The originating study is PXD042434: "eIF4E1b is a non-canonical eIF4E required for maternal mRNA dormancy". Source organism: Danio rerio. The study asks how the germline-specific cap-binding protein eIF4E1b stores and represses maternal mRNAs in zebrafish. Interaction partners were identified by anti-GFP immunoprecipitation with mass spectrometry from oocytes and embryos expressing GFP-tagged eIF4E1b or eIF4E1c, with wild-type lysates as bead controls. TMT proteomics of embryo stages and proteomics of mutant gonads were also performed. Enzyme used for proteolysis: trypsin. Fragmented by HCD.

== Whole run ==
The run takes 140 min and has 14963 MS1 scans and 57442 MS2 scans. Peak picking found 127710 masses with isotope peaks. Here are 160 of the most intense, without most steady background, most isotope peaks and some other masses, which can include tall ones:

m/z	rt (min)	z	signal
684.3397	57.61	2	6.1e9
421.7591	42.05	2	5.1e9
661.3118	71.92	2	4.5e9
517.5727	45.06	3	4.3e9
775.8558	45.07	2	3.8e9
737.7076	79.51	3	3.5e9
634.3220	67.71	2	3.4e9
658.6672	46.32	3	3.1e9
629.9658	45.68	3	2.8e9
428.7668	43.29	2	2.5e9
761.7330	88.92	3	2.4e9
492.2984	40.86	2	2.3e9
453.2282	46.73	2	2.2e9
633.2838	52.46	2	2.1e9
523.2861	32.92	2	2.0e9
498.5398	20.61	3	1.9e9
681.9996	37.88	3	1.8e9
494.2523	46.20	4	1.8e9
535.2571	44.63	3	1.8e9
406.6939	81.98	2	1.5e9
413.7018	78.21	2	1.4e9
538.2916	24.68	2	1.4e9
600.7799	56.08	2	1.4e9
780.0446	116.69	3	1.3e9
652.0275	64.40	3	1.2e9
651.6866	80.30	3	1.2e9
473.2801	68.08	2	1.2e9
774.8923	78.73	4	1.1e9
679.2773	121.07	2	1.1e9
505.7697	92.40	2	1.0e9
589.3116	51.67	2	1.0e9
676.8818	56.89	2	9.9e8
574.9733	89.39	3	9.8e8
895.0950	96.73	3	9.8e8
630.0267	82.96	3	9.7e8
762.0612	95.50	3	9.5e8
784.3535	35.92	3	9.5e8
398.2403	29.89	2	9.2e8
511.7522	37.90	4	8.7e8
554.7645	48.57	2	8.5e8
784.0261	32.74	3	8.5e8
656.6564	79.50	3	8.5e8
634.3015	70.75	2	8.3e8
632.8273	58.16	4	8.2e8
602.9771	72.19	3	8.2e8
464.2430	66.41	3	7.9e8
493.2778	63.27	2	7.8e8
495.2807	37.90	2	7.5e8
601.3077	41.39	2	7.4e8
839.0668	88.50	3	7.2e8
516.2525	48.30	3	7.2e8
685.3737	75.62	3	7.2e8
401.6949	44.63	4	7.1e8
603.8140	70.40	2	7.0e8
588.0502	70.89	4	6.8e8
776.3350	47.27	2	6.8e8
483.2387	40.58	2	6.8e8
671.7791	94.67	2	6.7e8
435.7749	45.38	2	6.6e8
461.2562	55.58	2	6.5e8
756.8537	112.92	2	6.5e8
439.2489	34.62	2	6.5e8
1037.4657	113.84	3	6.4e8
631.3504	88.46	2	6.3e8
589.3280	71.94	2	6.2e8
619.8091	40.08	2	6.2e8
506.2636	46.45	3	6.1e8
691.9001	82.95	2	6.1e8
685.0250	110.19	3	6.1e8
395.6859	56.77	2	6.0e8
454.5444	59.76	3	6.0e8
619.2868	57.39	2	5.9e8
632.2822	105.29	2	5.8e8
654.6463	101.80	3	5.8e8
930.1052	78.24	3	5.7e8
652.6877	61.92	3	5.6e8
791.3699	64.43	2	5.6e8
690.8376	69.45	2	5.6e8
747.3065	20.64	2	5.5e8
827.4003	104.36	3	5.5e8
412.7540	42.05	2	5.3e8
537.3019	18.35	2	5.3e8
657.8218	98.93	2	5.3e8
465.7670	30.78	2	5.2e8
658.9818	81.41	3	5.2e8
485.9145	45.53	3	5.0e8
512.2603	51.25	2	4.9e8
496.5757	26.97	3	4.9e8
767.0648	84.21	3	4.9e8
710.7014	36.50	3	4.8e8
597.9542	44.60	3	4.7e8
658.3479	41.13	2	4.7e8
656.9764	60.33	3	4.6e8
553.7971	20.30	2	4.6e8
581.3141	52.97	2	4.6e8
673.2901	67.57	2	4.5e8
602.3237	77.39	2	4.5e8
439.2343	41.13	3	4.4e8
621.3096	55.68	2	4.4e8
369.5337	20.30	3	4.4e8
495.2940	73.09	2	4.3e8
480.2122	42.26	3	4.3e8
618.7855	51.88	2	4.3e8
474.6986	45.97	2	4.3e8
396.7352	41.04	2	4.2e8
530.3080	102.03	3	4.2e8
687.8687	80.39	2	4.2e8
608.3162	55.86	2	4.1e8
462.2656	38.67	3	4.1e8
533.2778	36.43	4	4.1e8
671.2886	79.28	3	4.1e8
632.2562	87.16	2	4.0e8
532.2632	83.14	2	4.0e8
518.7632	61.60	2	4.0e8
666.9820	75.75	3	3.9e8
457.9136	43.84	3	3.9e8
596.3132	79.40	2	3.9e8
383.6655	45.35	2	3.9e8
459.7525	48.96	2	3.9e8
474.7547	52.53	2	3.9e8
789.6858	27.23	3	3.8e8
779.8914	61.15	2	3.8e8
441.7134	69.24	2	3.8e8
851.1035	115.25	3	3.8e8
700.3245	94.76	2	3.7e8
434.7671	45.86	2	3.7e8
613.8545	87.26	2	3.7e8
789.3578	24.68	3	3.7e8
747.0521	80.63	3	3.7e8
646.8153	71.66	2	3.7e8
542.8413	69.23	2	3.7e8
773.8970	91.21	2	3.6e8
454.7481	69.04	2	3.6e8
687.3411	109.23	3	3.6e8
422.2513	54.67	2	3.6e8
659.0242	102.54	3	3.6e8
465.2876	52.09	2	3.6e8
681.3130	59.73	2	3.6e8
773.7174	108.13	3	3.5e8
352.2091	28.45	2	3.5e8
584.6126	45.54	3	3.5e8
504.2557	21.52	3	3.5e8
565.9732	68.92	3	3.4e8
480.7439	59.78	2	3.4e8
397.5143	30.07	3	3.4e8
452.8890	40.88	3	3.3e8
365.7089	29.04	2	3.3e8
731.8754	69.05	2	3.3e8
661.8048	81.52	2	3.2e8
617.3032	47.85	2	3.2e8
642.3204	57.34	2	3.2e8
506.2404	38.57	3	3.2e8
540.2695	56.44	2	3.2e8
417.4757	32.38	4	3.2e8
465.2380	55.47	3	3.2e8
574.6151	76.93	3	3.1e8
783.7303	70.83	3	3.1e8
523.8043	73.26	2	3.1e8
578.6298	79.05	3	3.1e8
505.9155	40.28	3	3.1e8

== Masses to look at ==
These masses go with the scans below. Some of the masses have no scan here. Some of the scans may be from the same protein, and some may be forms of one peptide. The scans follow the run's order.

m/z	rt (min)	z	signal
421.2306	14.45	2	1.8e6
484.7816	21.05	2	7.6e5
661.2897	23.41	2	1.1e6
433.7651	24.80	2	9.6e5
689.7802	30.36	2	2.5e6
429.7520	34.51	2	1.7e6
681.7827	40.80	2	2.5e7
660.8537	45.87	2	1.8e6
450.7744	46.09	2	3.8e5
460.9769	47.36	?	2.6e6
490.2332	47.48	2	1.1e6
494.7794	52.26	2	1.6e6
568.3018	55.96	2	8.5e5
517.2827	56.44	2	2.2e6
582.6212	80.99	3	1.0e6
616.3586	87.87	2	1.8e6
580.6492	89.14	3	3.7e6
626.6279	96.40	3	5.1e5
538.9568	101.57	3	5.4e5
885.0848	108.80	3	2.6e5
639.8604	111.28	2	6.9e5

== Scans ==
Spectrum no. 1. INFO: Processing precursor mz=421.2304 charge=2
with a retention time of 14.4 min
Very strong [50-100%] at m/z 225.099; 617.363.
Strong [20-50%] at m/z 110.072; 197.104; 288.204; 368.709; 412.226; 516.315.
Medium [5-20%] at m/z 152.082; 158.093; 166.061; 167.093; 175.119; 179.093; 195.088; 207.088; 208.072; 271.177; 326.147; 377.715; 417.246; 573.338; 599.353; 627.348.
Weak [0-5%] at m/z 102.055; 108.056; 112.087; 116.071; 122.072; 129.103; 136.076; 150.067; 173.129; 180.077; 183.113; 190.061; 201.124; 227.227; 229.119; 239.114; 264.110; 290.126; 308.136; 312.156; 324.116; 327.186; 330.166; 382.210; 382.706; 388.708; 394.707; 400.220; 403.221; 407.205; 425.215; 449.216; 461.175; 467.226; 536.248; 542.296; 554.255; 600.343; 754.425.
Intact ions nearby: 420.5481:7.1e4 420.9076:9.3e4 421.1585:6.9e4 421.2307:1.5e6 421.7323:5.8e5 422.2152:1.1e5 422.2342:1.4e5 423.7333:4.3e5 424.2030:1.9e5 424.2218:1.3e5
Best hit: SHTVELR - confident
Protein: Vigilin (hdlbpa, A0A8M2BDG6)
Assignments: 102.06 (E immonium) | 110.07 (H immonium) | 112.09 (R-NH3 immonium) | 158.09 (y1-NH3) | 173.13 (int TV-CO) | 175.12 (y1) | 183.11 (int TV-H2O) | 197.10 (a2) | 201.12 (int TV) | 207.09 (b2-H2O) | 225.10 (b2) | 229.12 (int VE) | 239.11 (int HT) | 271.18 (y2-NH3) | 288.20 (y2) | 308.14 (b3-H2O) | 312.16 (int TVE-H2O) | 326.15 (b3) | 330.17 (int TVE) | 368.71 (y6-H2O^2) | 377.72 (y6^2) | 400.22 (y3-NH3) | 407.21 (b4-H2O) | 412.23 (prec-H2O^2) | 417.25 (y3) | 425.22 (b4) | 467.23 (int HTVE) | 516.32 (y4) | 536.25 (b5-H2O) | 554.26 (b5) | 599.35 (y5-H2O) | 600.34 (y5-NH3) | 617.36 (y5) | 754.43 (y6)

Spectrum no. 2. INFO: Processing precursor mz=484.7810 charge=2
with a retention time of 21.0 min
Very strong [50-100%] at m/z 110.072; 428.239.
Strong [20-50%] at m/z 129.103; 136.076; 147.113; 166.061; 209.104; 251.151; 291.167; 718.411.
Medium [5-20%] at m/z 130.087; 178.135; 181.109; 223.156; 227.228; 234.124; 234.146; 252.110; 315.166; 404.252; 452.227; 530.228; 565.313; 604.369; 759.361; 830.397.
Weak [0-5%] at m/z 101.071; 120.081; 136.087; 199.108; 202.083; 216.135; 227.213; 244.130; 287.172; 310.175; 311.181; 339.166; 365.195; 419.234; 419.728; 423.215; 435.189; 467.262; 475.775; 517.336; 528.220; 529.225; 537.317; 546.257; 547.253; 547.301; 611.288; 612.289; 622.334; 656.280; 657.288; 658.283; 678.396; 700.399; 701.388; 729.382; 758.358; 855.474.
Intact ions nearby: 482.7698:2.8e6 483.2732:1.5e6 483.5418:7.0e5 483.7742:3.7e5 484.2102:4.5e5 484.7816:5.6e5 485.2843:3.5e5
Best hit: LHNSLIGSK - confident
Protein: Vigilin (hdlbpa, A0A8M2BDG6)
Assignments: 110.07 (H immonium) | 129.10 (y1-H2O) | 130.09 (y1-NH3) | 147.11 (y1) | 202.08 (int NS) | 216.14 (y2-H2O) | 223.16 (a2) | 234.15 (y2) | 251.15 (b2) | 252.11 (int HN) | 291.17 (y3) | 315.17 (int NSL) | 365.20 (b3) | 404.25 (y4) | 419.23 (y8-H2O^2) | 419.73 (y8-NH3^2) | 428.24 (y8^2) | 452.23 (b4) | 475.78 (prec-H2O^2) | 517.34 (y5) | 537.32 (a5) | 547.30 (b5-H2O) | 565.31 (b5) | 604.37 (y6) | 678.40 (b6) | 700.40 (y7-H2O) | 701.39 (y7-NH3) | 718.41 (y7) | 855.47 (y8)

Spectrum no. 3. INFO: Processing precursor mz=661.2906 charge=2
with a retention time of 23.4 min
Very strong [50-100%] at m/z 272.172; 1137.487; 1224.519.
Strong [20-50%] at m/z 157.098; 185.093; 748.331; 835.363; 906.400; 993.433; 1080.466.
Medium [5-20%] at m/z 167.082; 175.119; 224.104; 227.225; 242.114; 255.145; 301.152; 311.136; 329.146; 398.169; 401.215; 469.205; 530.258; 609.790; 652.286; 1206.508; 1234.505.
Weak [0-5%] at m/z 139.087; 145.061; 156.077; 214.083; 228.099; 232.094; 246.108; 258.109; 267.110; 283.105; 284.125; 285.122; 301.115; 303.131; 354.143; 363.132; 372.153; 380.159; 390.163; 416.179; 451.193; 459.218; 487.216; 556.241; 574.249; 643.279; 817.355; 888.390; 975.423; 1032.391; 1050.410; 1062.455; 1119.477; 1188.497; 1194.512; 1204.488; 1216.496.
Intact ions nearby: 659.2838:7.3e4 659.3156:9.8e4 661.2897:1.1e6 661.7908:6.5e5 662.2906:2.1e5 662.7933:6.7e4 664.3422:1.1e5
Best hit: PSGSSASSMEEPR - confident
Protein: Vigilin (hdlbpa, A0A8M2BDG6)
Assignments: 145.06 (int SG) | 157.10 (a2) | 167.08 (b2-H2O) | 175.12 (y1) | 185.09 (b2) | 214.08 (int SGS-H2O) | 224.10 (b3-H2O) | 228.10 (int SSA-H2O) | 232.09 (int SGS) | 242.11 (b3) | 246.11 (int SSA) | 255.15 (y2-NH3) | 272.17 (y2) | 301.15 (a4) | 303.13 (int GSSA) | 311.14 (b4-H2O) | 329.15 (b4) | 398.17 (b5-H2O) | 401.22 (y3) | 416.18 (b5) | 459.22 (a6) | 469.21 (b6-H2O) | 487.22 (b6) | 530.26 (y4) | 556.24 (b7-H2O) | 574.25 (b7) | 652.29 (prec-H2O^2) | 748.33 (y6) | 817.36 (y7-H2O) | 835.36 (y7) | 888.39 (y8-H2O) | 906.40 (y8) | 975.42 (y9-H2O) | 993.43 (y9) | 1032.39 (b11-H2O) | 1050.41 (b11) | 1062.46 (y10-H2O) | 1080.47 (y10) | 1119.48 (y11-H2O) | 1137.49 (y11) | 1206.51 (y12-H2O) | 1224.52 (y12)

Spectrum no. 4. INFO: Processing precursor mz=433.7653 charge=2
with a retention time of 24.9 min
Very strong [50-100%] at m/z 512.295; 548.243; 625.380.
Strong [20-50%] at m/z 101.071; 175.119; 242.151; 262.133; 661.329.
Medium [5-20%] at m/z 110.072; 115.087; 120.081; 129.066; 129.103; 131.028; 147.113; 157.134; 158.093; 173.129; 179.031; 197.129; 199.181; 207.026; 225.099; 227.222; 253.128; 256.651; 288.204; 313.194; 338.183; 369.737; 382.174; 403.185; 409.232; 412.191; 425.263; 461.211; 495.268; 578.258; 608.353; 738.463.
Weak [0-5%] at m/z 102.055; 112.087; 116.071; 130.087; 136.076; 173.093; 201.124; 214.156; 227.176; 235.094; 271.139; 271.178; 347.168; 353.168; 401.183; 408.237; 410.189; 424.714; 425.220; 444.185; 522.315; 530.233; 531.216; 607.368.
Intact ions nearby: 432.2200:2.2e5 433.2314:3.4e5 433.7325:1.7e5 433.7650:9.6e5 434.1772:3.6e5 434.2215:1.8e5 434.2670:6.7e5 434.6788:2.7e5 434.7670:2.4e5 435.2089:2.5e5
Best hit: GAIISHIR - fairly confident
Protein: Vigilin (hdlbpa, A0A8M2BDG6)
Assignments: 101.07 (a2) | 110.07 (H immonium) | 112.09 (R-NH3 immonium) | 129.07 (b2) | 158.09 (y1-NH3) | 173.13 (int IS-CO) | 175.12 (y1) | 199.18 (int II-CO) | 201.12 (int IS) | 214.16 (a3) | 225.10 (int SH) | 227.18 (int II) | 242.15 (b3) | 256.65 (y4^2) | 271.18 (y2-NH3) | 288.20 (y2) | 313.19 (y5^2) | 338.18 (int ISH) | 369.74 (y6^2) | 408.24 (y3-NH3) | 425.26 (y3) | 495.27 (y4-NH3) | 512.30 (y4) | 607.37 (y5-H2O) | 608.35 (y5-NH3) | 625.38 (y5) | 738.46 (y6)

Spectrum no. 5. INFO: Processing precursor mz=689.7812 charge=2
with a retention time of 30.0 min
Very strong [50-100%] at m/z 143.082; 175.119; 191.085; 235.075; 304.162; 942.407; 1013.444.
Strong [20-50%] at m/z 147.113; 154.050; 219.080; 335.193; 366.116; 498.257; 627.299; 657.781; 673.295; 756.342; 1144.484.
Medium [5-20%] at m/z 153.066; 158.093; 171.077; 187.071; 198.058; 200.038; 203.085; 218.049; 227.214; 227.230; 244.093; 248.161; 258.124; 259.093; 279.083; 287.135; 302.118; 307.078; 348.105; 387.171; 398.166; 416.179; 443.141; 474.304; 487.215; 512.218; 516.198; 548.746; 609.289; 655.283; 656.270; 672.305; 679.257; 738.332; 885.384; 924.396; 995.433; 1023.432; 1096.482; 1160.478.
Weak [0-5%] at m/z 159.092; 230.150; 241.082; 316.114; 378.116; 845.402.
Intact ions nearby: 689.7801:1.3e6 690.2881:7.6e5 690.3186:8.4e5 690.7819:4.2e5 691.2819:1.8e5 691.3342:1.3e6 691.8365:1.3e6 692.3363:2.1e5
Best hit: SM[Oxidation]MAGEEEYSTK - fairly confident or SMM[Oxidation]AGEEEYSTK - doubtful
The peaks do not settle the modification site.
Protein: Tropomyosin 2 (beta) (tpm2, A0A0R4IAL5)
Assignments (top candidate): 147.11 (y1) | 171.08 (b2-CH4SO) | 187.07 (int GE) | 203.09 (int MA) | 230.15 (y2-H2O) | 235.08 (b2) | 241.08 (int EE-H2O) | 248.16 (y2) | 259.09 (int EE) | 279.08 (int M[Oxidation]M) | 302.12 (b3-CH4SO) | 316.11 (int GEE) | 335.19 (y3) | 348.11 (b3-H2O) | 366.12 (b3) | 498.26 (y4) | 609.29 (y5-H2O) | 627.30 (y5) | 657.78 (prec-CH4SO^2) | 738.33 (y6-H2O) | 756.34 (y6) | 885.38 (y7) | 924.40 (y8-H2O) | 942.41 (y8) | 995.43 (y9-H2O) | 1013.44 (y9) | 1144.48 (y10)

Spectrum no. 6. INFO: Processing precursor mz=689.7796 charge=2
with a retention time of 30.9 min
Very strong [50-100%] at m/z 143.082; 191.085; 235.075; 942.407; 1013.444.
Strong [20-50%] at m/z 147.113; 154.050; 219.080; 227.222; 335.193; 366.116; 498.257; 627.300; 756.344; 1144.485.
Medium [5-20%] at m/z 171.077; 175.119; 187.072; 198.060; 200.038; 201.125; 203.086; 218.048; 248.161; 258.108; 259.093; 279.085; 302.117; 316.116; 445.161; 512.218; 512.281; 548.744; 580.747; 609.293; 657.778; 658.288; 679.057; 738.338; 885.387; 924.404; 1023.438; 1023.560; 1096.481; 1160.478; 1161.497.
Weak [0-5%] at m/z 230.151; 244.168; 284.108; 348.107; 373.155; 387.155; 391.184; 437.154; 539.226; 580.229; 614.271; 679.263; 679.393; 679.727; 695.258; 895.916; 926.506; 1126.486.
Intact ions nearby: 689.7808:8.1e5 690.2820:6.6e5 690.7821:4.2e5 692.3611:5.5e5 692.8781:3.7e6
Same precursor as scan 5. Shared peaks include scan 5's y3, y4, y5, y6, y7, y8, y9 and y10.
Best hit: SM[Oxidation]MAGEEEYSTK - fairly confident or SMM[Oxidation]AGEEEYSTK - doubtful
The peaks do not settle the modification site.
Protein: Tropomyosin 2 (beta) (tpm2, A0A0R4IAL5)
Assignments (top candidate): 147.11 (y1) | 171.08 (b2-CH4SO) | 187.07 (int GE) | 203.09 (int MA) | 230.15 (y2-H2O) | 235.08 (b2) | 248.16 (y2) | 258.11 (int AGE) | 259.09 (int EE) | 279.09 (int M[Oxidation]M) | 302.12 (b3-CH4SO) | 316.12 (int GEE) | 335.19 (y3) | 348.11 (b3-H2O) | 366.12 (b3) | 373.16 (b4-CH4SO) | 387.16 (int AGEE) | 437.15 (b4) | 498.26 (y4) | 609.29 (y5-H2O) | 627.30 (y5) | 657.78 (prec-CH4SO^2) | 738.34 (y6-H2O) | 756.34 (y6) | 885.39 (y7) | 924.40 (y8-H2O) | 942.41 (y8) | 1013.44 (y9) | 1144.49 (y10)

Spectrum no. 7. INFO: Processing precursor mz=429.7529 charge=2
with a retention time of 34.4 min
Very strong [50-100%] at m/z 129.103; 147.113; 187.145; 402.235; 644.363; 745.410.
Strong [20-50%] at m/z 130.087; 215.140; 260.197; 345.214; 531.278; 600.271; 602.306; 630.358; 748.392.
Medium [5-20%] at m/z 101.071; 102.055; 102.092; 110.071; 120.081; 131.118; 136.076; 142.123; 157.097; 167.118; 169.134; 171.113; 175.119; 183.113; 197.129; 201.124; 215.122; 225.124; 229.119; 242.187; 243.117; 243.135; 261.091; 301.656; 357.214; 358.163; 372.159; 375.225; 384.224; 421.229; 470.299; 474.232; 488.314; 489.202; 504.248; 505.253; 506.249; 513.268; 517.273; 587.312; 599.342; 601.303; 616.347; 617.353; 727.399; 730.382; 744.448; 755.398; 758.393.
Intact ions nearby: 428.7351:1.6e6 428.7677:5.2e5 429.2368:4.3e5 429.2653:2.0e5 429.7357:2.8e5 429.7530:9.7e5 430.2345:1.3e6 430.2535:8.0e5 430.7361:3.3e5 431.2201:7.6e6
Best hit: ITLEGPTK - fairly confident
Protein: Vigilin (hdlbpa, A0A8M2BDG6)
Assignments: 102.06 (E immonium) | 129.10 (y1-H2O) | 130.09 (y1-NH3) | 147.11 (y1) | 187.15 (a2) | 197.13 (b2-H2O) | 215.14 (b2) | 225.12 (int LE-H2O) | 243.14 (int LE) | 345.21 (y3) | 384.22 (y4-H2O) | 402.24 (y4) | 513.27 (y5-H2O) | 531.28 (y5) | 644.36 (y6) | 727.40 (y7-H2O) | 745.41 (y7)

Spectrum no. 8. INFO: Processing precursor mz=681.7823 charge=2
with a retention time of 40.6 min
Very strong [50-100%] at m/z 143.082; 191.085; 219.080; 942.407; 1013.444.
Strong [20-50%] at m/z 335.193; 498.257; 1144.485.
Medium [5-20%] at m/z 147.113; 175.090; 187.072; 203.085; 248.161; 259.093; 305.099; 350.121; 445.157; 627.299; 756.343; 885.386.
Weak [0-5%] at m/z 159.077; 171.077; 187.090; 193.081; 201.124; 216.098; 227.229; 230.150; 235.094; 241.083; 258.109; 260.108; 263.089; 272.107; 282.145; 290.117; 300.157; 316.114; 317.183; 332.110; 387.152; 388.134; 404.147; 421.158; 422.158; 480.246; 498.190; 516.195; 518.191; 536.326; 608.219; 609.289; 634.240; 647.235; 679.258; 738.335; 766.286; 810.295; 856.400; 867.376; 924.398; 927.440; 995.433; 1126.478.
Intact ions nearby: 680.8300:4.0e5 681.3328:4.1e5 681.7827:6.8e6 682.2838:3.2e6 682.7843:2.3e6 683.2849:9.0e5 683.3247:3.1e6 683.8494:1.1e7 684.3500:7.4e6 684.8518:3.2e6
Against scan 6, this peptide measures about 15.99 Da lighter. Shared peaks include scan 6's y3, y4, y5, y6, y7, y8, y9 and y10. Shifted by that mass: that scan's b2 to 219.08, b3 to 350.12, b4 to 421.16.
Best hit: SMMAGEEEYSTK - confident
Protein: Tropomyosin 2 (beta) (tpm2, A0A0R4IAL5)
Assignments: 147.11 (y1) | 159.08 (int GE-CO) | 175.09 (int MA-CO) | 187.07 (int GE) | 191.09 (a2) | 203.09 (int MA) | 219.08 (b2) | 230.15 (y2-H2O) | 235.09 (int MM-CO) | 241.08 (int EE-H2O) | 248.16 (y2) | 258.11 (int AGE) | 259.09 (int EE) | 260.11 (int MAG) | 263.09 (int MM) | 316.11 (int GEE) | 317.18 (y3-H2O) | 332.11 (b3-H2O) | 335.19 (y3) | 350.12 (b3) | 387.15 (int AGEE) | 388.13 (int EEE) | 404.15 (int EEY-H2O) | 421.16 (b4) | 422.16 (int EEY) | 445.16 (int GEEE) | 480.25 (y4-H2O) | 498.26 (y4) | 609.29 (y5-H2O) | 627.30 (y5) | 738.34 (y6-H2O) | 756.34 (y6) | 867.38 (y7-H2O) | 885.39 (y7) | 924.40 (y8-H2O) | 942.41 (y8) | 995.43 (y9-H2O) | 1013.44 (y9) | 1126.48 (y10-H2O) | 1144.49 (y10)

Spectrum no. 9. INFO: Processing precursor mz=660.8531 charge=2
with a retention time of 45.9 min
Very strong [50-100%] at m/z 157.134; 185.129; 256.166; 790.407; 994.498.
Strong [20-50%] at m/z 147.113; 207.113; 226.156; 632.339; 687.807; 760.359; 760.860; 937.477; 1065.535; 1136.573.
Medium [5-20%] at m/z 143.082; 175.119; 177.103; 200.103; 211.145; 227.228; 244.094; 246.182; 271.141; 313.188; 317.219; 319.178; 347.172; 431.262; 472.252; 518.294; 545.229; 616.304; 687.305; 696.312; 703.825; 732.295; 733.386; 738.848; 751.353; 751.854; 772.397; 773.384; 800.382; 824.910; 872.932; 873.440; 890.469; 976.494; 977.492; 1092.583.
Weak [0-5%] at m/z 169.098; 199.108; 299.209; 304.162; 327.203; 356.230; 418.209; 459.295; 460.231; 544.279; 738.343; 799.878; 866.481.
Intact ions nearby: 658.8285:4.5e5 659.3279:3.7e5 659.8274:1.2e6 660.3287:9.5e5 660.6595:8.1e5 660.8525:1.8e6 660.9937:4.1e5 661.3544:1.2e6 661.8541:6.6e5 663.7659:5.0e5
Best hit: ALAAGFGTNSNAVK - confident
Protein: calpain-2 (capn2a, Q5BLH5)
Assignments: 143.08 (int AA) | 147.11 (y1) | 157.13 (a2) | 185.13 (b2) | 200.10 (int AAG) | 246.18 (y2) | 256.17 (b3) | 299.21 (y3-H2O) | 313.19 (int LAAG) | 317.22 (y3) | 327.20 (b4) | 347.17 (int AAGF) | 431.26 (y4) | 518.29 (y5) | 632.34 (y6) | 733.39 (y7) | 772.40 (y8-H2O) | 773.38 (y8-NH3) | 790.41 (y8) | 937.48 (y9) | 976.49 (y10-H2O) | 994.50 (y10) | 1065.54 (y11) | 1136.57 (y12)

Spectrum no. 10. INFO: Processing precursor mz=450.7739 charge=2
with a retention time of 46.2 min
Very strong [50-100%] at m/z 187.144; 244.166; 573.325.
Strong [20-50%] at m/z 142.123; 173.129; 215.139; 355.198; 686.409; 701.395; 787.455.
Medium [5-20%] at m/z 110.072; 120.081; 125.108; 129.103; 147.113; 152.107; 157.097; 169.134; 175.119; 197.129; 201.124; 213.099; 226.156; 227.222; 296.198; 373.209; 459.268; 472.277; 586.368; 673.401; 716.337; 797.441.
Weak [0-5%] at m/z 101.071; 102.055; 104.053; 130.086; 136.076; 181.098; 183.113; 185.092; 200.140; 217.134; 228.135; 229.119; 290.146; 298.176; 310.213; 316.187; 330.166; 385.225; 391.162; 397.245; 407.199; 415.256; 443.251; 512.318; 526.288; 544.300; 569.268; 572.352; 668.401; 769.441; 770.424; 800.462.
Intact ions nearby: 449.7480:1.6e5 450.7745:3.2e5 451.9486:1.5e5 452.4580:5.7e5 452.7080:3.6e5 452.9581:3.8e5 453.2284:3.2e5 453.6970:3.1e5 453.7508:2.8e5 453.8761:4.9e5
Best hit: LTITVEPK - confident
Protein: Vigilin (hdlbpa, A0A8M2BDG6)
Assignments: 102.06 (E immonium) | 129.10 (y1-H2O) | 130.09 (y1-NH3) | 147.11 (y1) | 173.13 (int TV-CO) | 183.11 (int TV-H2O) | 187.14 (a2) | 197.13 (b2-H2O) | 201.12 (int TV) | 215.14 (b2) | 226.16 (y2-H2O) | 229.12 (int VE) | 244.17 (y2) | 298.18 (int TIT-H2O) | 310.21 (b3-H2O) | 316.19 (int TIT) | 330.17 (int TVE) | 355.20 (y3-H2O) | 373.21 (y3) | 385.23 (y7-H2O^2) | 415.26 (int TITV) | 443.25 (int ITVE) | 472.28 (y4) | 573.33 (y5) | 668.40 (y6-H2O) | 686.41 (y6) | 769.44 (y7-H2O) | 770.42 (y7-NH3) | 787.46 (y7)

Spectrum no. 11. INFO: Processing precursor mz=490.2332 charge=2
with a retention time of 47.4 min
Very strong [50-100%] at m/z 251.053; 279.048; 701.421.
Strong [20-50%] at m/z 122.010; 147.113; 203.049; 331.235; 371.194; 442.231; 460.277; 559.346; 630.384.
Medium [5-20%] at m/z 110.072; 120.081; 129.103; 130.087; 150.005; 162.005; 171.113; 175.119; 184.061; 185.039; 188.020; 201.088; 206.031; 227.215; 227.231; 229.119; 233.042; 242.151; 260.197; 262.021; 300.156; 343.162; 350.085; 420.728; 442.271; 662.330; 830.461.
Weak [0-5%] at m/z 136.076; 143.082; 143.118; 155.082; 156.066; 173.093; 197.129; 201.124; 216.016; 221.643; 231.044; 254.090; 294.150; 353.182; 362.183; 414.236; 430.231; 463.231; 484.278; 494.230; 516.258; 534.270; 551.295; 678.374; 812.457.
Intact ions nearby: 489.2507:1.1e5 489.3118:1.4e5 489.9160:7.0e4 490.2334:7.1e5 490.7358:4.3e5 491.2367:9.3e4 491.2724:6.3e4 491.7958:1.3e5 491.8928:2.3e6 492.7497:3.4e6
Best hit: C[+45.9877]EAAVEALK - fairly confident
Protein: Vigilin (hdlbpa, A0A8M2BDG6)
Assignments: 122.01 (a1) | 129.10 (y1-H2O) | 130.09 (y1-NH3) | 143.08 (int AA) | 143.12 (int AV-CO) | 147.11 (y1) | 171.11 (int AV) | 173.09 (int EA-CO) | 201.09 (int EA) | 201.12 (int VE-CO) | 229.12 (int VE) | 242.15 (int AAV) | 251.05 (a2) | 260.20 (y2) | 279.05 (b2) | 300.16 (int AVE) | 331.24 (y3) | 350.09 (b3) | 371.19 (int EAAV) | 442.27 (y4-H2O) | 460.28 (y4) | 559.35 (y5) | 630.38 (y6) | 701.42 (y7) | 812.46 (y8-H2O) | 830.46 (y8)

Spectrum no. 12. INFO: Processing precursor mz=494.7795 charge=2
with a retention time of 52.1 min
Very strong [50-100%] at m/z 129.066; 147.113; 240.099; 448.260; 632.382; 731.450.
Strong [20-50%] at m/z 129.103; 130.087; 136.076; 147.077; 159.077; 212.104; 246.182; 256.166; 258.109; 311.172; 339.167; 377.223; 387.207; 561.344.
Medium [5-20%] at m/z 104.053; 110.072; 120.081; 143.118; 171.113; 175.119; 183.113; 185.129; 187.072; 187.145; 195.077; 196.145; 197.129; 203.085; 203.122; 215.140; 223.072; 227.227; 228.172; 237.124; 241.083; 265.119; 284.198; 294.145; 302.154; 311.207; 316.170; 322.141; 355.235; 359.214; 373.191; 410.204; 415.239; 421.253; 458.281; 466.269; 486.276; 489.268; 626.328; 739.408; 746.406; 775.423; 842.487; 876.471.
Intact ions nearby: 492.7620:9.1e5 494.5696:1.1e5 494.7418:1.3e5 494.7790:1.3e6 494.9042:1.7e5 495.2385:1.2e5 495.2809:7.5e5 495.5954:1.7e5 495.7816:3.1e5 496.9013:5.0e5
Best hit: EQVALAMVK - confident
Protein: Vigilin (hdlbpa, A0A8M2BDG6)
Assignments: 104.05 (M immonium) | 129.10 (y1-H2O) | 130.09 (y1-NH3) | 143.12 (int VA-CO) | 147.11 (y1) | 171.11 (int VA) | 185.13 (int AL) | 203.09 (int AM) | 228.17 (y2-H2O) | 240.10 (b2-H2O) | 241.08 (b2-NH3) | 246.18 (y2) | 256.17 (int ALA) | 258.11 (b2) | 284.20 (int VAL) | 302.15 (int AMV) | 316.17 (int LAM) | 339.17 (b3-H2O) | 355.24 (int VALA) | 359.21 (y3-H2O) | 377.22 (y3) | 387.21 (int ALAM) | 410.20 (b4-H2O) | 415.24 (int LAMV) | 448.26 (y4) | 561.34 (y5) | 632.38 (y6) | 731.45 (y7) | 842.49 (y8-NH3)

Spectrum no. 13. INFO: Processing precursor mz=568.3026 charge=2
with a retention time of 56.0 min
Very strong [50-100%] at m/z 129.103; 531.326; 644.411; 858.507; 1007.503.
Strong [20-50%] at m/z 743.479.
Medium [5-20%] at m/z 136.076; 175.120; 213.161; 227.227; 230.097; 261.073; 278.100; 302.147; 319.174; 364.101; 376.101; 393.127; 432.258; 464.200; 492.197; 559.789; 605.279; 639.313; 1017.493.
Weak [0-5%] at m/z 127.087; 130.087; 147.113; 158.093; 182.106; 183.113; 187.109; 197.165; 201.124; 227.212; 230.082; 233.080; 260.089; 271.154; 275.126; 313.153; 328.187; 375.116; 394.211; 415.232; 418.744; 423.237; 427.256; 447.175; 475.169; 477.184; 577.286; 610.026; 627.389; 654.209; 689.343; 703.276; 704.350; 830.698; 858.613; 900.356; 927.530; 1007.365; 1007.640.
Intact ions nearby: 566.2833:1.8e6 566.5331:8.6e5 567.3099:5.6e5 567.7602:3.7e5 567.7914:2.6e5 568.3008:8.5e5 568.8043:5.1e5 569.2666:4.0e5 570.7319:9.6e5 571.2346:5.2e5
Best hit: KC[+45.9877]DVIVLSGR - fairly confident
Protein: Vigilin (hdlbpa, A0A8M2BDG6)
Assignments: 158.09 (y1-NH3) | 175.12 (y1) | 183.11 (int LS-H2O) | 201.12 (int LS) | 213.16 (int VI) | 260.09 (b2-H2O) | 261.07 (b2-NH3) | 278.10 (b2) | 302.15 (y3-NH3) | 319.17 (y3) | 328.19 (int DVI) | 364.10 (int C[+45.9877]DV) | 375.12 (b3-H2O) | 376.10 (b3-NH3) | 393.13 (b3) | 415.23 (y4-NH3) | 427.26 (int DVIV) | 432.26 (y4) | 464.20 (a4) | 475.17 (b4-NH3) | 477.18 (int C[+45.9877]DVI) | 492.20 (b4) | 531.33 (y5) | 559.79 (prec-NH3^2) | 577.29 (a5) | 605.28 (b5) | 627.39 (y6-NH3) | 644.41 (y6) | 704.35 (b6) | 743.48 (y7) | 858.51 (y8) | 1007.50 (y9)

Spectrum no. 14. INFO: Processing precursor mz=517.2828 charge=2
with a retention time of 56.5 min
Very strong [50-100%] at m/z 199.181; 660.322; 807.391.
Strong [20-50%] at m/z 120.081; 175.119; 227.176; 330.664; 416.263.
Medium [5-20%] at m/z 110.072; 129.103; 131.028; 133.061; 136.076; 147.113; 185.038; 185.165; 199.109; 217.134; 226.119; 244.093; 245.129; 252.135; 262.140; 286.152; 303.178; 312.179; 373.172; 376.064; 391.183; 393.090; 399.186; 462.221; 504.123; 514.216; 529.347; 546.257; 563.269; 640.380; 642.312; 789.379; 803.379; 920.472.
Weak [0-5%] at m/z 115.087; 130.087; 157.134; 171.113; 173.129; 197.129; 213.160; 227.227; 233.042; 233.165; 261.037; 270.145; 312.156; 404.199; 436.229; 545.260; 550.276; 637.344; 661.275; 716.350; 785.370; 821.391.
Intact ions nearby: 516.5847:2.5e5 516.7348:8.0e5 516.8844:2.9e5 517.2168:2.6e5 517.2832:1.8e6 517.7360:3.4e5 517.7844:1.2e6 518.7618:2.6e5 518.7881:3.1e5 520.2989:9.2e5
Best hit: IIFPTAEDK - confident
Protein: Vigilin (hdlbpa, A0A8M2BDG6)
Assignments: 120.08 (F immonium) | 129.10 (y1-H2O) | 130.09 (y1-NH3) | 147.11 (y1) | 171.11 (int PT-CO) | 199.11 (int PT) | 199.18 (a2) | 217.13 (int FP-CO) | 227.18 (b2) | 245.13 (int FP) | 252.14 (int PTA-H2O) | 262.14 (y2) | 270.15 (int PTA) | 330.66 (y6^2) | 373.17 (y3-H2O) | 391.18 (y3) | 399.19 (int PTAE) | 404.20 (y7^2) | 462.22 (y4) | 514.22 (int PTAED) | 545.26 (y5-H2O) | 563.27 (y5) | 642.31 (y6-H2O) | 660.32 (y6) | 789.38 (y7-H2O) | 807.39 (y7) | 920.47 (y8)

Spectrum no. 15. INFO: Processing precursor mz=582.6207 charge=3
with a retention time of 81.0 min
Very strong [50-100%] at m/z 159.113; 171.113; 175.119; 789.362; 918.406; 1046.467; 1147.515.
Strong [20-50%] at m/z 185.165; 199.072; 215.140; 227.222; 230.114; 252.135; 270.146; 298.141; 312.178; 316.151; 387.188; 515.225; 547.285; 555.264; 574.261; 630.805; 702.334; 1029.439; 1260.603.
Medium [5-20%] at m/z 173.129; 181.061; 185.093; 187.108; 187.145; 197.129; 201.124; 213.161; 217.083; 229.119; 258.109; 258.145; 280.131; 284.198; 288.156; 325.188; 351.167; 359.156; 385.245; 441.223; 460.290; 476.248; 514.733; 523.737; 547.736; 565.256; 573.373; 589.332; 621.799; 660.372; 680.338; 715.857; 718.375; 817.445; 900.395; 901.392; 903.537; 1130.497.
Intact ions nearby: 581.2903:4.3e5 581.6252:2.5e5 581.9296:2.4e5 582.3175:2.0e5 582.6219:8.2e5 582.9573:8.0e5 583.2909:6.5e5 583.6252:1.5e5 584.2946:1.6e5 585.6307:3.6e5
Best hit: [Acetyl]-SSVAVLTQESFNEHR - confident
Protein: Vigilin (hdlbpa, A0A8M2BDG6)
Assignments: 159.11 (int SV-CO) | 171.11 (int VA) | 175.12 (y1) | 185.17 (int VL-CO) | 187.11 (int SV) | 187.15 (int LT-CO) | 197.13 (int LT-H2O) | 199.07 (b2-H2O) | 213.16 (int VL) | 215.14 (int LT) | 217.08 (b2) | 230.11 (int TQ) | 258.11 (int QE) | 258.15 (int SVA) | 284.20 (int AVL) | 288.16 (a3) | 298.14 (b3-H2O) | 312.18 (y2) | 316.15 (b3) | 359.16 (int TQE) | 385.25 (int AVLT) | 387.19 (b4) | 441.22 (y3) | 514.73 (y8-H2O^2) | 515.23 (y8-NH3^2) | 523.74 (y8^2) | 555.26 (y4) | 565.26 (y9-H2O^2) | 574.26 (y9^2) | 621.80 (y10-H2O^2) | 630.81 (y10^2) | 680.34 (y11^2) | 702.33 (y5) | 715.86 (y12^2) | 789.36 (y6) | 900.40 (y7-H2O) | 901.39 (y7-H2O 13C) | 918.41 (y7) | 1029.44 (y8-NH3) | 1046.47 (y8) | 1130.50 (y9-NH3) | 1147.52 (y9) | 1260.60 (y10)

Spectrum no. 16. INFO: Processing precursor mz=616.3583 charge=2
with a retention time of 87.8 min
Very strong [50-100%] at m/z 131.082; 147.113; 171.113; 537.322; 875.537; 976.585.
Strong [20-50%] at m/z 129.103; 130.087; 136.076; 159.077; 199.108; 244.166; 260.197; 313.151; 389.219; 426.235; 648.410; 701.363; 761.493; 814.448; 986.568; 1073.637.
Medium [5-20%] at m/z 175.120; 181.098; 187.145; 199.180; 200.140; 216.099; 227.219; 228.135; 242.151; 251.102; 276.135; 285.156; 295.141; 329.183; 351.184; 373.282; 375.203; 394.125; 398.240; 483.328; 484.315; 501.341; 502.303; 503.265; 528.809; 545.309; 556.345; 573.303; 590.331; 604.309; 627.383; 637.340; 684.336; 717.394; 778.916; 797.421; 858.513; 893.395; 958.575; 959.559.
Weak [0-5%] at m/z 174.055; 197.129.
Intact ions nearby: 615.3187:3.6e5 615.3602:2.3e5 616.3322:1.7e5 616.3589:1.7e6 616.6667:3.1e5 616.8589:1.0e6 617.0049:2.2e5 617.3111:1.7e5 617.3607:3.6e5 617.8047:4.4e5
Best hit: SAPTNLFQIIK - confident
Protein: calpain-2 (capn2a, Q5BLH5)
Assignments: 129.10 (y1-H2O) | 130.09 (y1-NH3) | 131.08 (a2) | 147.11 (y1) | 159.08 (b2) | 171.11 (int PT-CO) | 181.10 (int PT-H2O) | 199.11 (int PT) | 216.10 (int TN) | 228.14 (a3) | 242.15 (int QI) | 260.20 (y2) | 276.14 (int FQ) | 295.14 (int PTN-H2O) | 313.15 (int PTN) | 329.18 (int TNL) | 373.28 (y3) | 375.20 (int NLF) | 389.22 (int LFQ) | 426.24 (int PTNL) | 483.33 (y4-H2O) | 484.32 (y4-NH3) | 501.34 (y4) | 502.30 (int LFQI) | 503.27 (int NLFQ) | 528.81 (y9-NH3^2) | 537.32 (y9^2) | 573.30 (int PTNLF) | 648.41 (y5) | 701.36 (int PTNLFQ) | 761.49 (y6) | 858.51 (y7-NH3) | 875.54 (y7) | 958.58 (y8-H2O) | 959.56 (y8-NH3) | 976.59 (y8) | 1073.64 (y9)

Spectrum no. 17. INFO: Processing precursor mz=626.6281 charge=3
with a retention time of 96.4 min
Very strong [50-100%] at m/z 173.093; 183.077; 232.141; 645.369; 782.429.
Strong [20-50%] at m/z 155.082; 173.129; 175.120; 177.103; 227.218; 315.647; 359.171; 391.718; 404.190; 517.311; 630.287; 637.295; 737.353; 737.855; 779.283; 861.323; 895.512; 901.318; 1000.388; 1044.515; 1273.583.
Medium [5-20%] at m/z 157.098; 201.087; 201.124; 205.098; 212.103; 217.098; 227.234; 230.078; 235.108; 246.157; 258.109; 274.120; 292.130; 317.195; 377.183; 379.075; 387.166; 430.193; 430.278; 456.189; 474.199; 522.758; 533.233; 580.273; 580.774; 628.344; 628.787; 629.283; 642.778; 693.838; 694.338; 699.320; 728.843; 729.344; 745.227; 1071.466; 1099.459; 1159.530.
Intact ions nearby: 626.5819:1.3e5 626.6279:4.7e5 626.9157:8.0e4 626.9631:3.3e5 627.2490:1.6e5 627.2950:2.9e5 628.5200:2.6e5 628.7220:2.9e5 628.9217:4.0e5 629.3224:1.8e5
Best hit: EAGFSLNDC[+45.9877]IHQSLAAR - fairly confident
Protein: calpain-2 (capn2a, Q5BLH5)
Assignments: 173.09 (a2) | 173.13 (int SL-CO) | 175.12 (y1) | 177.10 (int GF-CO) | 183.08 (b2-H2O) | 201.09 (b2) | 201.12 (int SL) | 205.10 (int GF) | 217.10 (int FS-H2O) | 230.08 (int ND) | 235.11 (int FS) | 246.16 (y2) | 258.11 (b3) | 274.12 (int GFS-H2O) | 292.13 (int GFS) | 317.20 (y3) | 379.08 (int NDC[+45.9877]) | 387.17 (b4-H2O) | 391.72 (y7^2) | 430.19 (int SLND) | 430.28 (y4) | 474.20 (b5-H2O) | 517.31 (y5) | 522.76 (y9^2) | 580.27 (y10^2) | 628.34 (y6-NH3) | 628.79 (y11-NH3^2) | 637.30 (y11^2) | 645.37 (y6) | 693.84 (y12^2) | 694.34 (y12^2 13C) | 728.84 (y13-NH3^2) | 729.34 (y13-NH3^2 13C) | 737.35 (y13^2) | 737.86 (y13^2 13C) | 782.43 (y7) | 895.51 (y8) | 1044.52 (y9) | 1159.53 (y10) | 1273.58 (y11)

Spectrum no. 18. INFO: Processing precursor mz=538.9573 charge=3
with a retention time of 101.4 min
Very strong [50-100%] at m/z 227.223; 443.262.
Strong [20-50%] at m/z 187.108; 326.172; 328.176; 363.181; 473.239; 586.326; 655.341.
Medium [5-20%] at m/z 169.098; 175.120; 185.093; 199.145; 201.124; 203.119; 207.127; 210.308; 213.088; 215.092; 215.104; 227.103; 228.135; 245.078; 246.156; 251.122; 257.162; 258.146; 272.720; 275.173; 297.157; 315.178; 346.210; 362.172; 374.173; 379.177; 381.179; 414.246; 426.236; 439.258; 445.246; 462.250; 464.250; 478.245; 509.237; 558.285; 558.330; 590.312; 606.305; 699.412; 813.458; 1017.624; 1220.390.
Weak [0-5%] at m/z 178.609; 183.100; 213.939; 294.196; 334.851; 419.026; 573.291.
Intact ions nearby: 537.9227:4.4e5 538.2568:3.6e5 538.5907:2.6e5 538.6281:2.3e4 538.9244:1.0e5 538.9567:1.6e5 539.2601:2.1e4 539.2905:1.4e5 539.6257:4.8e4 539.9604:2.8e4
Best hit: FPEVIINFPDPAQK - confident
Protein: Vigilin (hdlbpa, A0A8M2BDG6)
Assignments: 257.16 (y2-H2O) | 258.15 (y2-NH3) | 275.17 (y2) | 297.16 (int PAQ) | 326.17 (int PEV) | 328.18 (y6^2) | 346.21 (y3) | 374.17 (b3) | 381.18 (int PDPA) | 426.24 (y4-NH3) | 439.26 (int PEVI) | 443.26 (y4) | 445.25 (a4) | 473.24 (b4) | 509.24 (int PDPAQ) | 558.29 (y5) | 558.33 (a5) | 586.33 (b5) | 655.34 (y6) | 699.41 (b6) | 813.46 (b7)

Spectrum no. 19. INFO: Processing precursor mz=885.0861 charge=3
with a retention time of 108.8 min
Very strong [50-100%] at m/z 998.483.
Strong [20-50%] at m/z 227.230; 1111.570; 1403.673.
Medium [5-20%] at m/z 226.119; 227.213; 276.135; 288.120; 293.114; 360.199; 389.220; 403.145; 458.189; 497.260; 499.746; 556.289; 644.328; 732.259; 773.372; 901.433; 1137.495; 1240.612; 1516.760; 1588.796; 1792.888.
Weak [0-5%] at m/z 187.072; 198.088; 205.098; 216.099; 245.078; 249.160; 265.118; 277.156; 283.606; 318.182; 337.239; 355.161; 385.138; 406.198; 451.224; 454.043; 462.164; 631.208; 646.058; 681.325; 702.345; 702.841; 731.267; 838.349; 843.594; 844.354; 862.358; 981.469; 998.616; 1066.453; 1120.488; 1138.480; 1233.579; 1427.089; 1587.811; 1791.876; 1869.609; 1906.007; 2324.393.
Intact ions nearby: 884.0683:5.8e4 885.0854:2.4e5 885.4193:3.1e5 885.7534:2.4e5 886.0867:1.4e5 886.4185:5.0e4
Best hit: TGEDMNTIGFAIYELPQEFHGQR - confident
Protein: a variant or close relative of calpain-2 (capn2a, Q5BLH5)
Assignments: 187.07 (int GE) | 198.09 (int NT-H2O) | 205.10 (int GF) | 216.10 (int NT) | 226.12 (int PQ) | 245.08 (int ED) | 249.16 (int IY-CO) | 265.12 (int YE-CO) | 276.14 (int GFA) | 277.16 (int IY) | 288.12 (b3) | 293.11 (int YE) | 318.18 (int IGF) | 355.16 (int PQE) | 360.20 (y3) | 385.14 (b4-H2O) | 389.22 (int IGFA) | 403.15 (b4) | 406.20 (int IYE) | 451.22 (y7^2) | 462.16 (int DMNT) | 497.26 (y4) | 499.75 (y8^2) | 556.29 (y9^2) | 631.21 (b6-NH3) | 644.33 (y5) | 702.35 (y11^2) | 702.84 (y11^2 13C) | 731.27 (b7-H2O) | 732.26 (b7-NH3) | 773.37 (y6) | 844.35 (b8-H2O) | 862.36 (b8) | 901.43 (y7) | 998.48 (y8) | 1066.45 (b10) | 1111.57 (y9) | 1137.50 (b11) | 1240.61 (y10) | 1403.67 (y11) | 1516.76 (y12) | 1587.81 (y13) | 1791.88 (y15) | 1792.89 (y15 13C)

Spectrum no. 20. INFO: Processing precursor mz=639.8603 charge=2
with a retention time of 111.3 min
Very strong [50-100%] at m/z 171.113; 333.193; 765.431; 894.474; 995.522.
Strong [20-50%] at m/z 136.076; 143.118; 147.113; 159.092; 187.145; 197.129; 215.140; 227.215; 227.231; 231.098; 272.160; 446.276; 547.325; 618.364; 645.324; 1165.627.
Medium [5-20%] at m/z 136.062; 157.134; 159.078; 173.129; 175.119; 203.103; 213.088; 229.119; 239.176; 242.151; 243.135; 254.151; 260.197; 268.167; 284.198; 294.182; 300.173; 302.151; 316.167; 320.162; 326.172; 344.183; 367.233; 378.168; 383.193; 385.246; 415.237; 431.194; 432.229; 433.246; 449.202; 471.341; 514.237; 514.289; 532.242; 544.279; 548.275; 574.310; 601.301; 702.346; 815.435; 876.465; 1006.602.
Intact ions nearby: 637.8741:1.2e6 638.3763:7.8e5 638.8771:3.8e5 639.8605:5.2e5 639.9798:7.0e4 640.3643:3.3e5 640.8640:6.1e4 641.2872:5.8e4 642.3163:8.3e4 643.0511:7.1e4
Best hit: LGLTEFATLWK - confident
Protein: calpain-2 (capn2a, Q5BLH5)
Assignments: 143.12 (a2) | 147.11 (y1) | 159.09 (W immonium) | 171.11 (b2) | 187.15 (int LT-CO) | 197.13 (int LT-H2O) | 203.10 (int TE-CO) | 213.09 (int TE-H2O) | 215.14 (int LT) | 231.10 (int TE) | 254.15 (int GLT-H2O) | 272.16 (int GLT) | 284.20 (b3) | 300.17 (int LW) | 302.15 (int FAT-H2O) | 316.17 (y2-NH3) | 320.16 (int FAT) | 326.17 (int LTE-H2O) | 333.19 (y2) | 344.18 (int LTE) | 367.23 (b4-H2O) | 378.17 (int TEF) | 385.25 (b4) | 433.25 (int FATL) | 446.28 (y3) | 449.20 (int TEFA) | 514.29 (b5) | 547.33 (y4) | 574.31 (y10-H2O^2) | 618.36 (y5) | 765.43 (y6) | 815.44 (b8-H2O) | 876.47 (y7-H2O) | 894.47 (y7) | 995.52 (y8) | 1165.63 (y10)

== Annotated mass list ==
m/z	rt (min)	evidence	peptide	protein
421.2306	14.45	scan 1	SHTVELR	hdlbpa
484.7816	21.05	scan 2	LHNSLIGSK	hdlbpa
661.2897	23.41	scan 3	PSGSSASSMEEPR	hdlbpa
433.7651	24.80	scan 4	GAIISHIR	hdlbpa
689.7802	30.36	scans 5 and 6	SM[Oxidation]MAGEEEYSTK (site uncertain)	tpm2
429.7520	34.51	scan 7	ITLEGPTK	hdlbpa
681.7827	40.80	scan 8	SMMAGEEEYSTK	tpm2
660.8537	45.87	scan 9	ALAAGFGTNSNAVK	capn2a
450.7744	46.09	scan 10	LTITVEPK	hdlbpa
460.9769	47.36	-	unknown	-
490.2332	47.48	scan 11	C[+45.9877]EAAVEALK	hdlbpa
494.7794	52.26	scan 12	EQVALAMVK	hdlbpa
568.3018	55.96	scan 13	KC[+45.9877]DVIVLSGR	hdlbpa
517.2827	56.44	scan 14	IIFPTAEDK	hdlbpa
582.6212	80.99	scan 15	[Acetyl]-SSVAVLTQESFNEHR	hdlbpa
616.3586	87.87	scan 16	SAPTNLFQIIK	capn2a
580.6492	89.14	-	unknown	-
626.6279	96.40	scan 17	EAGFSLNDC[+45.9877]IHQSLAAR	capn2a
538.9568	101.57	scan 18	FPEVIINFPDPAQK	hdlbpa
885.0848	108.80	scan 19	TGEDMNTIGFAIYELPQEFHGQR	a variant or close relative of capn2a
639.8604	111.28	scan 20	LGLTEFATLWK	capn2a

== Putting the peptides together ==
- Scans 1, 2, 3, 4, 7, 10, 11, 12, 13, 14, 15 and 18: 12 peptides of Vigilin (hdlbpa, A0A8M2BDG6). These scans cover residues 2-16, 278-286, 411-418, 540-553, 667-675, 730-736, 764-772, 946-955, 959-967, 1054-1061, 1071-1078 and 1210-1222 of its 1272 residues.
- Scans 9, 16, 17, 19 and 20: 5 peptides of calpain-2 (capn2a, Q5BLH5) or of its close relatives.